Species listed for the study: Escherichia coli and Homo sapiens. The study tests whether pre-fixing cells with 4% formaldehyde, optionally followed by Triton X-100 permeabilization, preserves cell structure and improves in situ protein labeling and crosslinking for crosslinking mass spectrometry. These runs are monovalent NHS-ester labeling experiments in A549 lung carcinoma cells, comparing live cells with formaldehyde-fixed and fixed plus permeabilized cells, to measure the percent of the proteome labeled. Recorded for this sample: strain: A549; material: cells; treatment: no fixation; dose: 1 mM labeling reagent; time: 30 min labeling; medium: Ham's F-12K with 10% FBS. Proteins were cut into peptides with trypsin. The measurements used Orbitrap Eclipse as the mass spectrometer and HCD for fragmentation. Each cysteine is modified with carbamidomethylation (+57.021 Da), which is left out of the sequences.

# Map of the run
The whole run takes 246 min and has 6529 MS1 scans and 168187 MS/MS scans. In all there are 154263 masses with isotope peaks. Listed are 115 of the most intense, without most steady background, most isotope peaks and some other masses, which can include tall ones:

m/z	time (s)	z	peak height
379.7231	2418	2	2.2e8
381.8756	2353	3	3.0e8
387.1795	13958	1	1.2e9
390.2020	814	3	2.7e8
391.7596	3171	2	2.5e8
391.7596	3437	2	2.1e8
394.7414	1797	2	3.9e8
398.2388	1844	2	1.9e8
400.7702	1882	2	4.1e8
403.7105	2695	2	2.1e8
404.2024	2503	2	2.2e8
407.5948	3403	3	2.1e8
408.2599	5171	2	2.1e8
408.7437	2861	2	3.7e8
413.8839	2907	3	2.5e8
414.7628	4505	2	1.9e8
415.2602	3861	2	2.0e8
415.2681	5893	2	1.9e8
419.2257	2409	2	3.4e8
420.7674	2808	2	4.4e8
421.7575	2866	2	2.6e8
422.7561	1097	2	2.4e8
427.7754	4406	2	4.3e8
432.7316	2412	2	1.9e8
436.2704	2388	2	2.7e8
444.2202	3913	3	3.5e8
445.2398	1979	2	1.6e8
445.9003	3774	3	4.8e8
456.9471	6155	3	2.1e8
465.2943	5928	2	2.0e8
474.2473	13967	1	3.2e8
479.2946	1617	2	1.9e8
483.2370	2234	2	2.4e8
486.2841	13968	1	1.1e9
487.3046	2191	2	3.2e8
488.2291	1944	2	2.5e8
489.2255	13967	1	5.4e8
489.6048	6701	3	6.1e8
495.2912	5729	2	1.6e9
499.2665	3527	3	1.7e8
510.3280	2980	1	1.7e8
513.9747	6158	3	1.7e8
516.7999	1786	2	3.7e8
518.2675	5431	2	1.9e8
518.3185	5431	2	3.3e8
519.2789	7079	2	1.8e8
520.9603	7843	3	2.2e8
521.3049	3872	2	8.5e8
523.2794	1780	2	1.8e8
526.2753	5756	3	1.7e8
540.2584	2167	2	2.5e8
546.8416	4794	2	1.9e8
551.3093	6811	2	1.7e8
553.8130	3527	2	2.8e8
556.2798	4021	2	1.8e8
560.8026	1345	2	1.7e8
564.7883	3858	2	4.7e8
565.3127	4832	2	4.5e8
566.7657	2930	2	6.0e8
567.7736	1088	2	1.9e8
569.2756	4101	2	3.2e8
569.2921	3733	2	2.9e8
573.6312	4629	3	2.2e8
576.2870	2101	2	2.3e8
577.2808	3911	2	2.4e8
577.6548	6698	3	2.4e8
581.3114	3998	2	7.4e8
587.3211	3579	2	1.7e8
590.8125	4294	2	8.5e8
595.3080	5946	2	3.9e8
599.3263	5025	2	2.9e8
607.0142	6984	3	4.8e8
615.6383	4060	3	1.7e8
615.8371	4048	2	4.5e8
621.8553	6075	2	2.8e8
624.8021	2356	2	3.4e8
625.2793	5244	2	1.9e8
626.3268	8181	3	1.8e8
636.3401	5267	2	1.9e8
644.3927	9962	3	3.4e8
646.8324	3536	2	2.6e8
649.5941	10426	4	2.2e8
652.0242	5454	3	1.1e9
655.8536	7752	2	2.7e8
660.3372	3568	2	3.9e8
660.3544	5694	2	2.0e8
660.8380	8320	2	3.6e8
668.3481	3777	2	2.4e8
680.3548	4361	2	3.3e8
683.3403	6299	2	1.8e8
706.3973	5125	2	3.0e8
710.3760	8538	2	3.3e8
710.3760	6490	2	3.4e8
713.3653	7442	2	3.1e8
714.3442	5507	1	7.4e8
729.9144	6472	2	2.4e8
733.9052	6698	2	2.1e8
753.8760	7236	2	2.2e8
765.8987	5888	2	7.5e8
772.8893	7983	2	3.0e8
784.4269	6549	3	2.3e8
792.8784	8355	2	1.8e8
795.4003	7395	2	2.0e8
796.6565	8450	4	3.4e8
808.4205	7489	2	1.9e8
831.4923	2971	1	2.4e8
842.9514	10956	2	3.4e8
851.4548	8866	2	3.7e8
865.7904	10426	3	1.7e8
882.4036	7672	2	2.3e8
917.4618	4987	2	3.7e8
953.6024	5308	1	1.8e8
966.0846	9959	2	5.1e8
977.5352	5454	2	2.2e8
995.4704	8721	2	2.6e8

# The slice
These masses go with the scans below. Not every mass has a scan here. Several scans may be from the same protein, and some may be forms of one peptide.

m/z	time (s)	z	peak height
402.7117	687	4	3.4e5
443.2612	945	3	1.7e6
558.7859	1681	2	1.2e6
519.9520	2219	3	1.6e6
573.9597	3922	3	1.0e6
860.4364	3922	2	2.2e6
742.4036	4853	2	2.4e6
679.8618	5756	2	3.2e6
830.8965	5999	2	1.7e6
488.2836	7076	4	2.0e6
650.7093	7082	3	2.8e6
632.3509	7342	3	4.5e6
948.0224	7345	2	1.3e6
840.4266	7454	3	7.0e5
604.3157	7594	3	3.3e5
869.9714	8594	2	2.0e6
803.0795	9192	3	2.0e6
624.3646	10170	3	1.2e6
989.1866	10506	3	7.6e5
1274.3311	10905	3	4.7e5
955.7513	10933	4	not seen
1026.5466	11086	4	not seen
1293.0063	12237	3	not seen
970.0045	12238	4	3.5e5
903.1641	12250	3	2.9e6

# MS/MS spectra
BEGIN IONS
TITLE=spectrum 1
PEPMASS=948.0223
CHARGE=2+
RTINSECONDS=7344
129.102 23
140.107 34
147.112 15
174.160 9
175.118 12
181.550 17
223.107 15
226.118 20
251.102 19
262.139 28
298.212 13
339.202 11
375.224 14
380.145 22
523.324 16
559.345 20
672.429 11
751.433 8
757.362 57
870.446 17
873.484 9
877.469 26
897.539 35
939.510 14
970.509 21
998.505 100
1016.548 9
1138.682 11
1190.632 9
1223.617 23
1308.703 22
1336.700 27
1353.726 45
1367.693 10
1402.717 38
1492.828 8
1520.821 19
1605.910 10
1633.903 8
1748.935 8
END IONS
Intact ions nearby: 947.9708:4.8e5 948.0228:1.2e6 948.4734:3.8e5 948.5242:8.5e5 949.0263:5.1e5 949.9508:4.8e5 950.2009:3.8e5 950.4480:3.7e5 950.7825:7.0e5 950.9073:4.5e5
Candidate peptides:
- RWEVADLQPQLK(prop)IDK: 90%
Protein: Cytochrome b-c1 complex subunit 2, mitochondrial (UQCRC2, P22695)
Assigned peaks: 147.112 y1, 262.139 y2, 375.224 y3, 559.345 y4, 672.429 y5, 897.539 y7, 1138.682 y9, 757.362 b6, 870.446 b7, 998.505 b8, 1223.617 b10, 1336.700 b11, 1520.821 b12, 1633.903 b13, 1748.935 b14, 129.102 y1-H2O, 970.509 a8, 1308.703 a11, 1492.828 a12, 1605.910 a13, 939.510 precursor-NH3++, 226.118 int. QP, 298.212 int. LK(prop), 339.202 int. LQP, 523.324 int. PQLK(prop), 751.433 int. PQLK(prop)ID

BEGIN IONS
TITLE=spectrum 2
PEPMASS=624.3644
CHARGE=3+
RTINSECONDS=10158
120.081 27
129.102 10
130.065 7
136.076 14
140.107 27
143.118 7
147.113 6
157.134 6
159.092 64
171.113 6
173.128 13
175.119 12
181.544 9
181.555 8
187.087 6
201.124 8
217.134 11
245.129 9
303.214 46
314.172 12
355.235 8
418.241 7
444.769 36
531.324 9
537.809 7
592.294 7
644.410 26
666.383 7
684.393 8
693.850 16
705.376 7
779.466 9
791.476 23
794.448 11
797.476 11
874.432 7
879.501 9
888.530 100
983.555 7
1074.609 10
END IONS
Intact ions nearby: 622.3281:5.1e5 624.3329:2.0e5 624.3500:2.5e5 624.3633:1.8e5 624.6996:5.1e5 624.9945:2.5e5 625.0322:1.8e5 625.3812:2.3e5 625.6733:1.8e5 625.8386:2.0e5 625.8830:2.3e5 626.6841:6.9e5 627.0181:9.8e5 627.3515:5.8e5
Candidate peptides:
- IGIK(prop)ESLWPFLIDKR: 30%
Protein: Methionine adenosyltransferase 2 subunit beta (MAT2B, Q9NZL9), if the peptide is right
Assigned peaks: 175.119 y1, 303.214 y2, 418.241 y3, 531.324 y4, 644.410 y5, 791.476 y6, 888.530 y7, 444.769 y7++, 1074.609 y8, 537.809 y8++, 794.448 y12++, 879.501 y14++, 171.113 b2, 684.393 b6, 797.476 b7, 983.555 b8, 666.383 b6-H2O, 779.466 b7-H2O, 143.118 a2, 173.128 int. SL-CO, 201.124 int. SL, 217.134 int. PF-CO, 245.129 int. PF, 314.172 int. K(prop)E, 355.235 int. GIK(prop), 120.081 Imm-F, 159.092 Imm-W

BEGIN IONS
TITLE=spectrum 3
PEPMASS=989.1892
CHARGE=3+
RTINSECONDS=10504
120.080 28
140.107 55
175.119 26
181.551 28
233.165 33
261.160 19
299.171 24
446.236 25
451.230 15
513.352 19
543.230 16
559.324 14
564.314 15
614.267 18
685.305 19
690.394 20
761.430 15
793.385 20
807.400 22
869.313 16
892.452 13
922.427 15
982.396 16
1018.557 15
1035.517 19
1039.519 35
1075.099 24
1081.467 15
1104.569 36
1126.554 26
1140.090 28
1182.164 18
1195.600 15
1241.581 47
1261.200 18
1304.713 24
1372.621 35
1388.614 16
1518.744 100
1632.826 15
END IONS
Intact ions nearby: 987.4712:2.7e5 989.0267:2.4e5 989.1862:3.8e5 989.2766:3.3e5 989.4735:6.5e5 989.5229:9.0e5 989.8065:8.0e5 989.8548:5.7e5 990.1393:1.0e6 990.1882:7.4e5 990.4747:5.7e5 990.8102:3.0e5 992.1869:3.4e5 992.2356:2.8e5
Candidate peptides:
- FLNK(prop)QAPQTIHLPSGEILDVFDAAER: 40%
Protein: Cytoplasmic aconitate hydratase (ACO1, P21399), if the peptide is right
Assigned peaks: 175.119 y1, 446.236 y4, 807.400 y7, 922.427 y8, 1035.517 y9, 1518.744 y14, 1104.569 y20++, 1140.090 y21++, 261.160 b2, 559.324 b4, 1195.600 y22-NH3++, 233.165 a2, 690.394 int. PQTIHL, 120.080 Imm-F

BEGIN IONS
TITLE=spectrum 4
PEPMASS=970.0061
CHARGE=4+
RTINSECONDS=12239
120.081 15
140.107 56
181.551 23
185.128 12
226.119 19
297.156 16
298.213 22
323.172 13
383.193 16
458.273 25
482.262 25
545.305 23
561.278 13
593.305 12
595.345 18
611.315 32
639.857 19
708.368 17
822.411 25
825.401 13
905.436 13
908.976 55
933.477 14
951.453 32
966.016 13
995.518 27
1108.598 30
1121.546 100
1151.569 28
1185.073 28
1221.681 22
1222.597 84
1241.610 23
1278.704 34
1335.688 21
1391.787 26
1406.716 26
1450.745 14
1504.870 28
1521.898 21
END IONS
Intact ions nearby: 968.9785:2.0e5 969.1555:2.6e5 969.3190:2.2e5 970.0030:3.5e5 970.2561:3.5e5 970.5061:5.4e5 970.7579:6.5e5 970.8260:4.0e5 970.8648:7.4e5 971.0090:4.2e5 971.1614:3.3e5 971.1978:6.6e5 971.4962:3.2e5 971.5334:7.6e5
Candidate peptides:
- ATAAPAGAPPQPQDLEFTK(prop)LPN(deam)GLVIASLENYSPVSR: 40%
Protein: Cytochrome b-c1 complex subunit 2, mitochondrial (UQCRC2, P22695), if the peptide is right
Assigned peaks: 458.273 y4, 545.305 y5, 822.411 y7, 951.453 y8, 1151.569 y10, 1222.597 y11, 1335.688 y12, 908.976 y17++, 611.315 b8, 708.368 b9, 933.477 b11, 226.119 b3-H2O, 297.156 b4-H2O, 593.305 b8-H2O, 323.172 int. PPQ, 383.193 int. LPN(deam)G, 482.262 int. PN(deam)GLV, 595.345 int. PN(deam)GLVI, 120.081 Imm-F

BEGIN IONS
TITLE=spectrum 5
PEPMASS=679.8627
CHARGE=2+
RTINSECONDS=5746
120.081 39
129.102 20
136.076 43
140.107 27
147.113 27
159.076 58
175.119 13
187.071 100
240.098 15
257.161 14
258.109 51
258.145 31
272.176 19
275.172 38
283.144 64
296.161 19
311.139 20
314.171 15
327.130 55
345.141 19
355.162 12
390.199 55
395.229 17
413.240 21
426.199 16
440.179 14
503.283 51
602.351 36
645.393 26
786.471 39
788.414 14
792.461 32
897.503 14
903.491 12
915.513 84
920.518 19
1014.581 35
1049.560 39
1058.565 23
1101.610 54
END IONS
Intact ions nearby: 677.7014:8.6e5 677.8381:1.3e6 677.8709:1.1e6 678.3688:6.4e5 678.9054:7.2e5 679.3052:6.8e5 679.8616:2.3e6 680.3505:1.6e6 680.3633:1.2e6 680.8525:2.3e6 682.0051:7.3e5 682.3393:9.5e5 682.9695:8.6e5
Candidate peptides:
- KEGEEDLQGIIK: 90%
Protein: Leucine-rich repeat transmembrane protein CCDC168 (CCDC168, Q8NDH2)
Assigned peaks: 147.113 y1, 786.471 y7, 915.513 y8, 258.145 b2, 129.102 y1-H2O, 897.503 y8-H2O, 426.199 b4-H2O

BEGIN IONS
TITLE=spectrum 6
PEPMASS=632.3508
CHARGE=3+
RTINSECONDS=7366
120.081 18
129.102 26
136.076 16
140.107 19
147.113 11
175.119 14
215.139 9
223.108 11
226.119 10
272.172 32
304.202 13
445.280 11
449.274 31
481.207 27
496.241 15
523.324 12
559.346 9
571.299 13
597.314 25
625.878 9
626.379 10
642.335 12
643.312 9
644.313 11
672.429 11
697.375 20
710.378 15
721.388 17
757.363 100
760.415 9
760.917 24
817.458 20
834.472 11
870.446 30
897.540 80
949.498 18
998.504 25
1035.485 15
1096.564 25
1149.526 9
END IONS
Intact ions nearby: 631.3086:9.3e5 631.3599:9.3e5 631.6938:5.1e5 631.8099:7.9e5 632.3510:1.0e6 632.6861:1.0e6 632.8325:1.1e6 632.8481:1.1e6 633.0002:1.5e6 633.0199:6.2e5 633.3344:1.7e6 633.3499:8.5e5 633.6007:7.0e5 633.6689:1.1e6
Same neutral mass as scan 1, at another charge and at about the same time. Shared peaks include that scan's b6, b7, b8, y1, y4, y5 and y7.
Candidate peptides:
- RWEVADLQPQLK(prop)IDK: 90%
Protein: Cytochrome b-c1 complex subunit 2, mitochondrial (UQCRC2, P22695)
Assigned peaks: 147.113 y1, 559.346 y4, 672.429 y5, 897.540 y7, 449.274 y7++, 571.299 b4, 642.335 b5, 757.363 b6, 870.446 b7, 998.504 b8, 760.917 b12++, 817.458 b13++, 129.102 y1-H2O, 226.119 int. QP, 523.324 int. PQLK(prop)

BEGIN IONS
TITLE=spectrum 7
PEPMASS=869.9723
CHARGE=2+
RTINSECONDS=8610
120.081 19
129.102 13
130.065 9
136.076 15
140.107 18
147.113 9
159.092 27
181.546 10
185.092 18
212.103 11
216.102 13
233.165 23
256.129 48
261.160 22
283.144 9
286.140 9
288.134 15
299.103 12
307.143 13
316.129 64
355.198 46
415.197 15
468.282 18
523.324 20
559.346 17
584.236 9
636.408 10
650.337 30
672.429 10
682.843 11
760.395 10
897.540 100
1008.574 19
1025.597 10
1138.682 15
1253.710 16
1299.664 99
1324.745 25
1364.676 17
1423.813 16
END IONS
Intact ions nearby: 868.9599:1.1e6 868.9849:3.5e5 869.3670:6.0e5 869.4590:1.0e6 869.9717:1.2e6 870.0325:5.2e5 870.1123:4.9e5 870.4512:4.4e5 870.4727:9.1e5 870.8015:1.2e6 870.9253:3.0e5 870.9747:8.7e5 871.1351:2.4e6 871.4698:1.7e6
Relative to scan 1, this peptide measures about 156.10 Da lighter. Shared peaks include that scan's y1, y4, y5, y7 and y9.
Candidate peptides:
- WEVADLQPQLK(prop)IDK: 85%
Protein: Cytochrome b-c1 complex subunit 2, mitochondrial (UQCRC2, P22695)
Assigned peaks: 147.113 y1, 559.346 y4, 672.429 y5, 897.540 y7, 1025.597 y8, 1138.682 y9, 1253.710 y10, 1324.745 y11, 1423.813 y12, 316.129 b2, 415.197 b3, 129.102 y1-H2O, 1008.574 y8-NH3, 288.134 a2, 286.140 int. VAD, 523.324 int. PQLK(prop), 636.408 int. PQLK(prop)I, 159.092 Imm-W

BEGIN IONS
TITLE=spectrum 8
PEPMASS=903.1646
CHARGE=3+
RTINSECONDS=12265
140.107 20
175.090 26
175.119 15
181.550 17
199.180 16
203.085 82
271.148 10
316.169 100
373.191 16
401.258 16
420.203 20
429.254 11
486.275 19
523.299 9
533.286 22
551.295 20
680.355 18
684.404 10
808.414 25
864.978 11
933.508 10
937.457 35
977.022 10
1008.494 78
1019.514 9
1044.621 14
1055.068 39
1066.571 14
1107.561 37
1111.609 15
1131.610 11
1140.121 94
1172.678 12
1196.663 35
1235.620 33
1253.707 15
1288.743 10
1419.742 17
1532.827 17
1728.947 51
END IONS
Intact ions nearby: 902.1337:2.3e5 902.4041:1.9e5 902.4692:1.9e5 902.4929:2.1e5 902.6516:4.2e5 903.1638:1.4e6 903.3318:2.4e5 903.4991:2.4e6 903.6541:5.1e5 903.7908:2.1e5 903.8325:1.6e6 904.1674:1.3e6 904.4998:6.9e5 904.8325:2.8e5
Candidate peptides:
- MALIGLGVSHPVLK(prop)QVAEQFLNMR: 90%
Protein: Cytochrome b-c1 complex subunit 2, mitochondrial (UQCRC2, P22695)
Assigned peaks: 175.119 y1, 420.203 y3, 533.286 y4, 680.355 y5, 808.414 y6, 937.457 y7, 1008.494 y8, 1107.561 y9, 1235.620 y10, 1419.742 y11, 1532.827 y12, 1728.947 y14, 864.978 y14++, 933.508 y15++, 977.022 y16++, 1055.068 y18++, 1111.609 y19++, 1140.121 y20++, 1196.663 y21++, 203.085 b2, 316.169 b3, 429.254 b4, 486.275 b5, 1288.743 b13, 1131.610 y20-NH3++, 175.090 a2, 401.258 a4

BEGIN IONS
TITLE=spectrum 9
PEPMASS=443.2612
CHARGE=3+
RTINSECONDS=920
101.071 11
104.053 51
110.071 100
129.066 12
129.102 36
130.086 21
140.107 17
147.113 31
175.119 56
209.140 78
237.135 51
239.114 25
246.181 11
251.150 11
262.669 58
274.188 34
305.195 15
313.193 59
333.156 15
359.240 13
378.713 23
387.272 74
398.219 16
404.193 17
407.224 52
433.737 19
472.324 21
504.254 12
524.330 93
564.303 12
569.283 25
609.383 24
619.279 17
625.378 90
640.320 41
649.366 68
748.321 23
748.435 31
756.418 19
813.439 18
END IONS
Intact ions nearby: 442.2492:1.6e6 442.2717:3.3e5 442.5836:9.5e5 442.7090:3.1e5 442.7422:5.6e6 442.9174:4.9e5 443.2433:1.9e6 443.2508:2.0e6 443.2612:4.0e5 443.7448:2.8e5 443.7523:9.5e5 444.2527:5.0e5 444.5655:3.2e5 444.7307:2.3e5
Candidate peptides: unknown

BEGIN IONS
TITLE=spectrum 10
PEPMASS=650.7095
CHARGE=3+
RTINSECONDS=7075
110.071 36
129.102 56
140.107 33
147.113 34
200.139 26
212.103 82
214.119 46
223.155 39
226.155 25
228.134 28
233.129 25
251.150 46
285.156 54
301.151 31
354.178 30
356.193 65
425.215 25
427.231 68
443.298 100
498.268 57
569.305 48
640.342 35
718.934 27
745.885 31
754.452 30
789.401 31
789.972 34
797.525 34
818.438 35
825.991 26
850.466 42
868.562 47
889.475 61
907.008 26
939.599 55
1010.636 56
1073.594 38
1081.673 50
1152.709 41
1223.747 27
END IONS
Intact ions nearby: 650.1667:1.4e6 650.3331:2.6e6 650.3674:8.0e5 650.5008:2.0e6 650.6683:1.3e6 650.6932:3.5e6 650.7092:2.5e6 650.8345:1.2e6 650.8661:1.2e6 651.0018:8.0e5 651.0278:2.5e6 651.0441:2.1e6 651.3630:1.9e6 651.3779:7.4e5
Candidate peptides:
- AAVEAAAEPVTVVAAVGPKAK picked at isotope +1: 85%
Protein: RUN domain-containing protein 1 (RUNDC1, Q96C34)
Assigned peaks: 147.113 y1, 443.298 y4, 939.599 y10, 718.934 y15++, 754.452 y16++, 789.972 y17++, 129.102 y1-H2O, 200.139 y2-H2O

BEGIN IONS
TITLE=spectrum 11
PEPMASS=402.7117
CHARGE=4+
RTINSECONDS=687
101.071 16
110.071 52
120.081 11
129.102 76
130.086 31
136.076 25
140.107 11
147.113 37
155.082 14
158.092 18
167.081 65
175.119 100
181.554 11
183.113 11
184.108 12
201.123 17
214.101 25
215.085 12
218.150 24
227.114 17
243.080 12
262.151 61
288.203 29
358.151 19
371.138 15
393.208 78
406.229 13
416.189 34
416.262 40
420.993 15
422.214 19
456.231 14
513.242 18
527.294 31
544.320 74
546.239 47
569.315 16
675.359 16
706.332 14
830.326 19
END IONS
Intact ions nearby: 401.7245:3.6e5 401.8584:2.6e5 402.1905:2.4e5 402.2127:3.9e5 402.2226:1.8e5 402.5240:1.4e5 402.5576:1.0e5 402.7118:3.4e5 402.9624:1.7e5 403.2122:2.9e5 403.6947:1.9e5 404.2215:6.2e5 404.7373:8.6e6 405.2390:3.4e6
Candidate peptides:
- RGSN(deam)TTSHLHQAVAK: 55%
Protein: Cytochrome b-c1 complex subunit 2, mitochondrial (UQCRC2, P22695), if the peptide is right
Assigned peaks: 147.113 y1, 218.150 y2, 416.189 b4, 129.102 y1-H2O, 130.086 y1-NH3, 201.123 y2-NH3, 101.071 Imm-Q, 110.071 Imm-H

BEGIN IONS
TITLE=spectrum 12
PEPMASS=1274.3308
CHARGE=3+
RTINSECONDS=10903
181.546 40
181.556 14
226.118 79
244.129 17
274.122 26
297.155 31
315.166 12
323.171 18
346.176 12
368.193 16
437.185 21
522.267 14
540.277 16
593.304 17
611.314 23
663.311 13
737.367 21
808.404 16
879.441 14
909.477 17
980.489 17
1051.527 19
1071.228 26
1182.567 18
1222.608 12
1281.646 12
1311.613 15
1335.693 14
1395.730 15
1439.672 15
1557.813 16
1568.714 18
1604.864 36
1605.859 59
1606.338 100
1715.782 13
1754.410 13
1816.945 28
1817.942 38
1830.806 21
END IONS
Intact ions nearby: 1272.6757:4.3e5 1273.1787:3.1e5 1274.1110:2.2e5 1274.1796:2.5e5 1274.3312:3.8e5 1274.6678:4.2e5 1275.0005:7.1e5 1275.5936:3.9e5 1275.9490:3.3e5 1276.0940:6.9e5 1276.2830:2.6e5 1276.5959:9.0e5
Candidate peptides:
- ATAAPAGAPPQPQDLEFTKLPN(deam)GLVIASLENYSPVSR: 60%
Protein: Cytochrome b-c1 complex subunit 2, mitochondrial (UQCRC2, P22695), if the peptide is right
Assigned peaks: 1222.608 y11, 1335.693 y12, 1604.864 y15, 1816.945 y17, 244.129 b3, 315.166 b4, 540.277 b7, 611.314 b8, 346.176 y6-NH3++, 226.118 b3-H2O, 297.155 b4-H2O, 522.267 b7-H2O, 593.304 b8-H2O, 323.171 int. PPQ, 663.311 int. PPQPQD, 1605.859 y15 M+1, 1817.942 y17 M+1

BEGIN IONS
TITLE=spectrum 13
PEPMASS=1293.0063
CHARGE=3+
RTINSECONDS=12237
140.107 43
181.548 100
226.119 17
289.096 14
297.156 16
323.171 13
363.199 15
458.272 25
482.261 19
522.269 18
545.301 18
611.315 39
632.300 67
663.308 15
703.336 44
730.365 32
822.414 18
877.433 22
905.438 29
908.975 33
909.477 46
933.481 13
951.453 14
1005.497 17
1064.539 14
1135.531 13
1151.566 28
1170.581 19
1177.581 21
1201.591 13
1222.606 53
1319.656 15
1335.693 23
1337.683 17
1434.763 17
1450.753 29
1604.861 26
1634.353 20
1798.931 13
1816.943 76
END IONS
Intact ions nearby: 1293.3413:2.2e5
Candidate peptides:
- ATAAPAGAPPQPQDLEFTK(prop)LPN(deam)GLVIASLENYSPVSR: 40%
Protein: Cytochrome b-c1 complex subunit 2, mitochondrial (UQCRC2, P22695), if the peptide is right
Assigned peaks: 458.272 y4, 545.301 y5, 822.414 y7, 951.453 y8, 1064.539 y9, 1151.566 y10, 1222.606 y11, 1335.693 y12, 1434.763 y13, 1604.861 y15, 1816.943 y17, 908.975 y17++, 611.315 b8, 933.481 b11, 1798.931 y17-H2O, 226.119 b3-H2O, 297.156 b4-H2O, 522.269 b7-H2O, 323.171 int. PPQ, 482.261 int. PN(deam)GLV, 663.308 int. PPQPQD, 909.477 y17++ M+1

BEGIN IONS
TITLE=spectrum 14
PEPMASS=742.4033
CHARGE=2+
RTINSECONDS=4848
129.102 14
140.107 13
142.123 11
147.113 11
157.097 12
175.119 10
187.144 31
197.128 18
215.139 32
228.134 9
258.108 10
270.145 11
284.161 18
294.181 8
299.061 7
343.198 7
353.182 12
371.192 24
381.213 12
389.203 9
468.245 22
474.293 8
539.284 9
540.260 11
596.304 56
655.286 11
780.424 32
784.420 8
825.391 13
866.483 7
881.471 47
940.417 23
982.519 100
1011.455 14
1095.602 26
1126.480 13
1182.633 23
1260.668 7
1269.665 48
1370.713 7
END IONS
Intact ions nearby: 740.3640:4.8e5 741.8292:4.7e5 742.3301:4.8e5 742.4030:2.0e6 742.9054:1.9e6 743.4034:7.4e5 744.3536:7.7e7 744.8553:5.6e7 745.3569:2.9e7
Candidate peptides:
- LTSSLTTK(prop)GASSFK: 90%
Protein: Cytochrome b-c1 complex subunit 2, mitochondrial (UQCRC2, P22695)
Assigned peaks: 147.113 y1, 294.181 y2, 381.213 y3, 468.245 y4, 539.284 y5, 596.304 y6, 780.424 y7, 881.471 y8, 982.519 y9, 1095.602 y10, 1182.633 y11, 1269.665 y12, 1370.713 y13, 215.139 b2, 389.203 b4, 129.102 y1-H2O, 197.128 b2-H2O, 284.161 b3-H2O, 371.192 b4-H2O, 187.144 a2, 343.198 int. TK(prop)G

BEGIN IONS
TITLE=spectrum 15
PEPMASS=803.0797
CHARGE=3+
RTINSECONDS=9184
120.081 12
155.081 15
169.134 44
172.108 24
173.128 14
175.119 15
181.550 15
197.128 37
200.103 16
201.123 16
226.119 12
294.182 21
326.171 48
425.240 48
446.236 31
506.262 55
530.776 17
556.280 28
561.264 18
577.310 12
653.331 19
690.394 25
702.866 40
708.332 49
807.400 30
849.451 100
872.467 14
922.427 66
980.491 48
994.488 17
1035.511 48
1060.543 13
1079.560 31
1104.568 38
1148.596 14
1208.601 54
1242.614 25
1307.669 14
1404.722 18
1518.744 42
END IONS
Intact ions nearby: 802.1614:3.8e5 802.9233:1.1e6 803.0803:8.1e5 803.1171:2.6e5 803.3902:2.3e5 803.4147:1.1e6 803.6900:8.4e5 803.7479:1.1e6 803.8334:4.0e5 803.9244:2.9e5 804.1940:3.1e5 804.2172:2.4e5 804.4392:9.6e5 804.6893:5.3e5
Candidate peptides:
- QAPQTIHLPSGEILDVFDAAER: 90%
Protein: Cytoplasmic aconitate hydratase (ACO1, P21399)
Assigned peaks: 175.119 y1, 446.236 y4, 561.264 y5, 708.332 y6, 807.400 y7, 922.427 y8, 1035.511 y9, 1148.596 y10, 1518.744 y14, 1104.568 y20++, 200.103 b2, 872.467 b8-NH3, 1242.614 b12-NH3, 172.108 a2, 577.310 int. PQTIH, 690.394 int. PQTIHL, 120.081 Imm-F
Likely also present: VTPVEVMPVFPDFK, 2+, precursor 802.92. Ions: 201.123 b2, 294.182 y2, 506.262 y4, 653.331 y5, 849.451 y7, 980.491 y8, 1079.560 y9, 1208.601 y10, 1307.669 y11, 1404.722 y12

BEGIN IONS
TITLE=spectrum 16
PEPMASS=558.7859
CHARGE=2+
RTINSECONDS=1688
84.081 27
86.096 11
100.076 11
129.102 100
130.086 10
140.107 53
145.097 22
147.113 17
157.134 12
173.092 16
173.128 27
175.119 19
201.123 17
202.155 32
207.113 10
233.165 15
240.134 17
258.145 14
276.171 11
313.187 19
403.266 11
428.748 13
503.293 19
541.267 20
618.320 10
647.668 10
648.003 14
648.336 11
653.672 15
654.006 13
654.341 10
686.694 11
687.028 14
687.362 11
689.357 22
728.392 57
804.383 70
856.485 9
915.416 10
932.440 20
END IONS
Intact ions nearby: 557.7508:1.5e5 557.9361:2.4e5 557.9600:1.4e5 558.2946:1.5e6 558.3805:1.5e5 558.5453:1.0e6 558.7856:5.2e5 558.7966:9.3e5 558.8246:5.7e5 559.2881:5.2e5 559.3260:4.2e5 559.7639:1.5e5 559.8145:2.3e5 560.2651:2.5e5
Candidate peptides:
- K(prop)QDADSLQR: 90%
Protein: Farnesyl pyrophosphate synthase (FDPS, P14324)
Assigned peaks: 175.119 y1, 503.293 y4, 618.320 y5, 689.357 y6, 804.383 y7, 932.440 y8, 313.187 b2, 915.416 y8-NH3, 157.134 a1, 86.096 Imm-L/I

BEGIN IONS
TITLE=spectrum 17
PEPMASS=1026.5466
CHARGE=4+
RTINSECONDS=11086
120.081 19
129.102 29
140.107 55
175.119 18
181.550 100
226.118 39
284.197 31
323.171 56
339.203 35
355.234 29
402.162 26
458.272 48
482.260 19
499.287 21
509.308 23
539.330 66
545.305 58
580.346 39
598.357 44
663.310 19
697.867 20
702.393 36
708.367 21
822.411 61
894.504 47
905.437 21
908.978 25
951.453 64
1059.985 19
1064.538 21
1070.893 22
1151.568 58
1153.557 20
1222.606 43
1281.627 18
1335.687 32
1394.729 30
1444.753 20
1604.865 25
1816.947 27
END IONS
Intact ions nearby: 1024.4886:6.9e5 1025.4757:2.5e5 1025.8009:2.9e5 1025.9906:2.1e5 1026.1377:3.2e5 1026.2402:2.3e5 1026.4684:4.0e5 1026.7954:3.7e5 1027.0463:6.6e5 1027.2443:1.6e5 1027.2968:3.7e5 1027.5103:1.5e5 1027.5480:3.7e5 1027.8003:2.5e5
Candidate peptides:
- VK(prop)ATAAPAGAPPQPQDLEFTKLPNGLVIASLENYSPVSR: 40%
Protein: Cytochrome b-c1 complex subunit 2, mitochondrial (UQCRC2, P22695), if the peptide is right
Assigned peaks: 175.119 y1, 458.272 y4, 545.305 y5, 708.367 y6, 822.411 y7, 951.453 y8, 1064.538 y9, 1151.568 y10, 1222.606 y11, 1335.687 y12, 1604.865 y15, 284.197 b2, 355.234 b3, 598.357 b6, 894.504 b10, 509.308 b5-H2O, 580.346 b6-H2O, 339.203 b7-H2O++, 226.118 int. PQ, 323.171 int. PPQ, 663.310 int. PPQPQD, 120.081 Imm-F

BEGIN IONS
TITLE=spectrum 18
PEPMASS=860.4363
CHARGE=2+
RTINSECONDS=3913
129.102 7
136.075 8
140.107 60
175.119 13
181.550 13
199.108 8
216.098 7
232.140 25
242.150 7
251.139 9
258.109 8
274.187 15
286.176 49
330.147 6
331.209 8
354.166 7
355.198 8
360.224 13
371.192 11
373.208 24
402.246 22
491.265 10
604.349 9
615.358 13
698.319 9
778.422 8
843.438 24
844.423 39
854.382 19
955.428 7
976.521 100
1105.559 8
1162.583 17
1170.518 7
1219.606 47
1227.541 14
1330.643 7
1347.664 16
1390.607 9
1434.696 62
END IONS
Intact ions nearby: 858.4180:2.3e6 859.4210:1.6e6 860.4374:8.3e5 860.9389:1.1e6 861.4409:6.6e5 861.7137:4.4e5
Candidate peptides:
- TK(prop)SQGGEPTYNVAVGR: 90%
Protein: Profilin-2 (PFN2, P35080)
Assigned peaks: 175.119 y1, 232.140 y2, 331.209 y3, 402.246 y4, 615.358 y6, 778.422 y7, 976.521 y9, 1105.559 y10, 1162.583 y11, 1219.606 y12, 1347.664 y13, 1434.696 y14, 286.176 b2, 373.208 b3, 1330.643 y13-NH3, 355.198 b3-H2O, 199.108 int. PT, 216.098 int. SQ, 136.075 Imm-Y

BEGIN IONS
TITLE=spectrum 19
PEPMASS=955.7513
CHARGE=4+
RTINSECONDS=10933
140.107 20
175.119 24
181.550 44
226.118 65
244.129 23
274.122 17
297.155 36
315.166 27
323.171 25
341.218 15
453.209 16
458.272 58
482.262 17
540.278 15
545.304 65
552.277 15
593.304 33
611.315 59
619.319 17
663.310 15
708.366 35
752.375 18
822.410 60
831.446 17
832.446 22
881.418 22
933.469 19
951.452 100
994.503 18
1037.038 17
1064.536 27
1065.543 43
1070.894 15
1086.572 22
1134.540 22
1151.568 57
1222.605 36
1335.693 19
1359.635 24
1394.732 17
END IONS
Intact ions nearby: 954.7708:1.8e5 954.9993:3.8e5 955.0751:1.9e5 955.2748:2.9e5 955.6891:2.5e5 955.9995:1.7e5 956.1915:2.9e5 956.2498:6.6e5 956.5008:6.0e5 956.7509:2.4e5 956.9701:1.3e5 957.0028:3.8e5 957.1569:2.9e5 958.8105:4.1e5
Candidate peptides:
- ATAAPAGAPPQPQDLEFTKLPNGLVIASLENYSPVSR: 90%
Protein: Cytochrome b-c1 complex subunit 2, mitochondrial (UQCRC2, P22695)
Assigned peaks: 175.119 y1, 458.272 y4, 545.304 y5, 822.410 y7, 951.452 y8, 1064.536 y9, 1151.568 y10, 1222.605 y11, 1335.693 y12, 244.129 b3, 315.166 b4, 540.278 b7, 611.315 b8, 708.366 b9, 1134.540 y10-NH3, 226.118 b3-H2O, 297.155 b4-H2O, 593.304 b8-H2O, 994.503 b20-NH3++, 323.171 int. PPQ, 663.310 int. PPQPQD

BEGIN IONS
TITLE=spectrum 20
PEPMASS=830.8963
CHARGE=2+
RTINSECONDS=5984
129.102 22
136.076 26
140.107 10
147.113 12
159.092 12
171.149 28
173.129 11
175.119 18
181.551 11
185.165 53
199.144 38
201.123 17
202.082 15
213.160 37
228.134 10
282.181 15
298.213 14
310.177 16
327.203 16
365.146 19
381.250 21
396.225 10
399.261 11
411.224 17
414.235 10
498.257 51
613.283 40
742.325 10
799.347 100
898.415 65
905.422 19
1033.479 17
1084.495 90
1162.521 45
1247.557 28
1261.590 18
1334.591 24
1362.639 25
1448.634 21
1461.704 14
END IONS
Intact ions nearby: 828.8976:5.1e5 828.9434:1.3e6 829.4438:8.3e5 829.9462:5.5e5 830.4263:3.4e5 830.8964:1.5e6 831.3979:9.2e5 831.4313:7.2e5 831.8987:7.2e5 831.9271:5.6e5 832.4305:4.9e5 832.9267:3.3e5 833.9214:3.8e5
Candidate peptides:
- VLNSYWVGEDSTYK: 99%
Protein: Large ribosomal subunit protein eL15 (RPL15, P61313)
Assigned peaks: 147.113 y1, 310.177 y2, 411.224 y3, 498.257 y4, 613.283 y5, 742.325 y6, 799.347 y7, 898.415 y8, 1084.495 y9, 1247.557 y10, 1334.591 y11, 1448.634 y12, 213.160 b2, 327.203 b3, 414.235 b4, 129.102 y1-H2O, 396.225 b4-H2O, 185.165 a2, 202.082 int. NS, 228.134 int. LN, 365.146 int. NSY, 136.076 Imm-Y, 159.092 Imm-W
Likely also present: VVVTVEQTEEELER, 2+, precursor 830.42. Ions: 175.119 y1, 199.144 b2, 298.213 b3, 399.261 b4, 905.422 y7, 1033.479 y8, 1162.521 y9, 1261.590 y10, 1362.639 y11, 1461.704 y12

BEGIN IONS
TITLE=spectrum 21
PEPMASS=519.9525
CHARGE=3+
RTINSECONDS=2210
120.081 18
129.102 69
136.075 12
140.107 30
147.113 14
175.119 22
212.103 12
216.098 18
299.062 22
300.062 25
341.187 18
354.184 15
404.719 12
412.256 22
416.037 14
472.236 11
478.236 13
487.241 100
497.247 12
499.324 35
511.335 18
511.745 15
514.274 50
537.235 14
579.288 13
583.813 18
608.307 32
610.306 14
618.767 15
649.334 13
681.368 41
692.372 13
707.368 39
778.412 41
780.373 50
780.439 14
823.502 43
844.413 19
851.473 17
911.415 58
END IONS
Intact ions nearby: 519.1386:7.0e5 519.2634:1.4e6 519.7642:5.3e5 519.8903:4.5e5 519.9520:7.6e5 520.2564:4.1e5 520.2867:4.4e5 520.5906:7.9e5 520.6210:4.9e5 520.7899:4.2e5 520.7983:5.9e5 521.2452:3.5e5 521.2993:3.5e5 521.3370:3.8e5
Candidate peptides:
- RPQDK(prop)VAVSDMKK: 90%
Protein: Cytoplasmic aconitate hydratase (ACO1, P21399)
Assigned peaks: 147.113 y1, 608.307 y5, 778.412 y7, 497.247 b4, 681.368 b5, 341.187 b5++, 780.439 b6, 851.473 b7, 129.102 y1-H2O, 692.372 y12-H2O++, 514.274 precursor-NH3+++

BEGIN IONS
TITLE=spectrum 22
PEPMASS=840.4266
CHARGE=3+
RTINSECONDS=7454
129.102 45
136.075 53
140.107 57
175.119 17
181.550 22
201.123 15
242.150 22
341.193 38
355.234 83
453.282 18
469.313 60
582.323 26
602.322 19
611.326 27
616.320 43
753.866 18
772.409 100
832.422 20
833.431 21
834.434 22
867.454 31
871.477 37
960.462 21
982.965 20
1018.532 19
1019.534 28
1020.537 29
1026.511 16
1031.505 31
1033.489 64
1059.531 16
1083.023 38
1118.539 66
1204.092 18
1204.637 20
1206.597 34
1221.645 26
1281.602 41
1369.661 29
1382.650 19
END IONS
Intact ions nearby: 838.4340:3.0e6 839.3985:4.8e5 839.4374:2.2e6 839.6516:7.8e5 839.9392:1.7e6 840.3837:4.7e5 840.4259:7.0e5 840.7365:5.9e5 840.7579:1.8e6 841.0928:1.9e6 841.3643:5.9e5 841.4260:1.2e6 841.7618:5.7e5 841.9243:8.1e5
Candidate peptides:
- IGK(prop)VTSEELHYFVQNHFTSAR: 90%
Protein: Cytochrome b-c1 complex subunit 2, mitochondrial (UQCRC2, P22695)
Assigned peaks: 175.119 y1, 960.462 y8, 1059.531 y9, 1206.597 y10, 1369.661 y11, 753.866 y12++, 982.965 y16++, 1033.489 y17++, 1083.023 y18++, 355.234 b3, 136.075 Imm-Y

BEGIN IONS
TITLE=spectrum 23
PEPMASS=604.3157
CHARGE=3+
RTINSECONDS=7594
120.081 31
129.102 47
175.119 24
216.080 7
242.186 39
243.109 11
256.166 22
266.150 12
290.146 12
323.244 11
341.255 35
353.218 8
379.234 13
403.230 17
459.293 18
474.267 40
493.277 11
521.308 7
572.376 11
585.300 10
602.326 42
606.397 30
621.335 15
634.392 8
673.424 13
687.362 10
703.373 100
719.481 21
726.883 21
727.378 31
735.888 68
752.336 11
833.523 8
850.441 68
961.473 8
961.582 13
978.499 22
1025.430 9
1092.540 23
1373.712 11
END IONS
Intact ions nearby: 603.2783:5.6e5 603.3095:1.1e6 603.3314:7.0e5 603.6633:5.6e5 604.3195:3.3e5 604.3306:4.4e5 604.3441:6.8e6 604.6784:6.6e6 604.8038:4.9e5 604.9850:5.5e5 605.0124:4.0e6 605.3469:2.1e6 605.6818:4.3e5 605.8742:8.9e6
Candidate peptides:
- DREGFFTN(deam)GLTLGAK(prop)K: 40%
Protein: Profilin-2 (PFN2, P35080), if the peptide is right
Assigned peaks: 459.293 y4, 572.376 y5, 673.424 y6, 752.336 b6, 1025.430 b9, 129.102 y1-H2O, 120.081 Imm-F

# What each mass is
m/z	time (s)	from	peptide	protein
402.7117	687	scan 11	RGSN(deam)TTSHLHQAVAK (uncertain)	UQCRC2, if the peptide is right
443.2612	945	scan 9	unlabelled	-
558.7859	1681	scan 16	K(prop)QDADSLQR	FDPS
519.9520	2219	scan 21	RPQDK(prop)VAVSDMKK	ACO1
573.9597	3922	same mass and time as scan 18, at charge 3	TK(prop)SQGGEPTYNVAVGR	PFN2
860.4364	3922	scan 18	TK(prop)SQGGEPTYNVAVGR	PFN2
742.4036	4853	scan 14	LTSSLTTK(prop)GASSFK	UQCRC2
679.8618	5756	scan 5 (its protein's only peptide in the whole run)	KEGEEDLQGIIK	CCDC168 (rests on one peptide)
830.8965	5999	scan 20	VLNSYWVGEDSTYK	RPL15
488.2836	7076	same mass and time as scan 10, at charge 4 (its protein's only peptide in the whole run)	AAVEAAAEPVTVVAAVGPKAK picked at isotope +1	RUNDC1 (rests on one peptide)
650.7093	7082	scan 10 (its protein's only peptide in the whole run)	AAVEAAAEPVTVVAAVGPKAK picked at isotope +1	RUNDC1 (rests on one peptide)
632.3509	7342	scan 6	RWEVADLQPQLK(prop)IDK	UQCRC2
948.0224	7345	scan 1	RWEVADLQPQLK(prop)IDK	UQCRC2
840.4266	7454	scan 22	IGK(prop)VTSEELHYFVQNHFTSAR	UQCRC2
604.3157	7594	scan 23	DREGFFTN(deam)GLTLGAK(prop)K (only a guess)	PFN2, if the peptide is right
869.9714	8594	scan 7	WEVADLQPQLK(prop)IDK	UQCRC2
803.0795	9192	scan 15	QAPQTIHLPSGEILDVFDAAER	ACO1
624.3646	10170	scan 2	IGIK(prop)ESLWPFLIDKR (only a guess)	MAT2B, if the peptide is right
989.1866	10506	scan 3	FLNK(prop)QAPQTIHLPSGEILDVFDAAER (only a guess)	ACO1, if the peptide is right
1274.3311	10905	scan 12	ATAAPAGAPPQPQDLEFTKLPN(deam)GLVIASLENYSPVSR (uncertain)	UQCRC2, if the peptide is right
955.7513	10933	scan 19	ATAAPAGAPPQPQDLEFTKLPNGLVIASLENYSPVSR	UQCRC2
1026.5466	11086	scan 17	VK(prop)ATAAPAGAPPQPQDLEFTKLPNGLVIASLENYSPVSR (only a guess)	UQCRC2, if the peptide is right
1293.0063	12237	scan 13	ATAAPAGAPPQPQDLEFTK(prop)LPN(deam)GLVIASLENYSPVSR (only a guess)	UQCRC2, if the peptide is right
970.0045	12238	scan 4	ATAAPAGAPPQPQDLEFTK(prop)LPN(deam)GLVIASLENYSPVSR (only a guess)	UQCRC2, if the peptide is right
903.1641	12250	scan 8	MALIGLGVSHPVLK(prop)QVAEQFLNMR	UQCRC2

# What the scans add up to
- Scans 1, 6, 7, 8, 14, 19 and 22: 6 peptides of Cytochrome b-c1 complex subunit 2, mitochondrial (UQCRC2, P22695). These scans cover residues 24-60, 85-98, 148-162 and 197-241 of its 453 residues. Scans 4, 11, 12, 13 and 17 may belong here too.
- Scans 15 and 21: 2 peptides of Cytoplasmic aconitate hydratase (ACO1, P21399). These scans cover residues 375-387 and 737-758 of its 889 residues. Scan 3 may belong here too.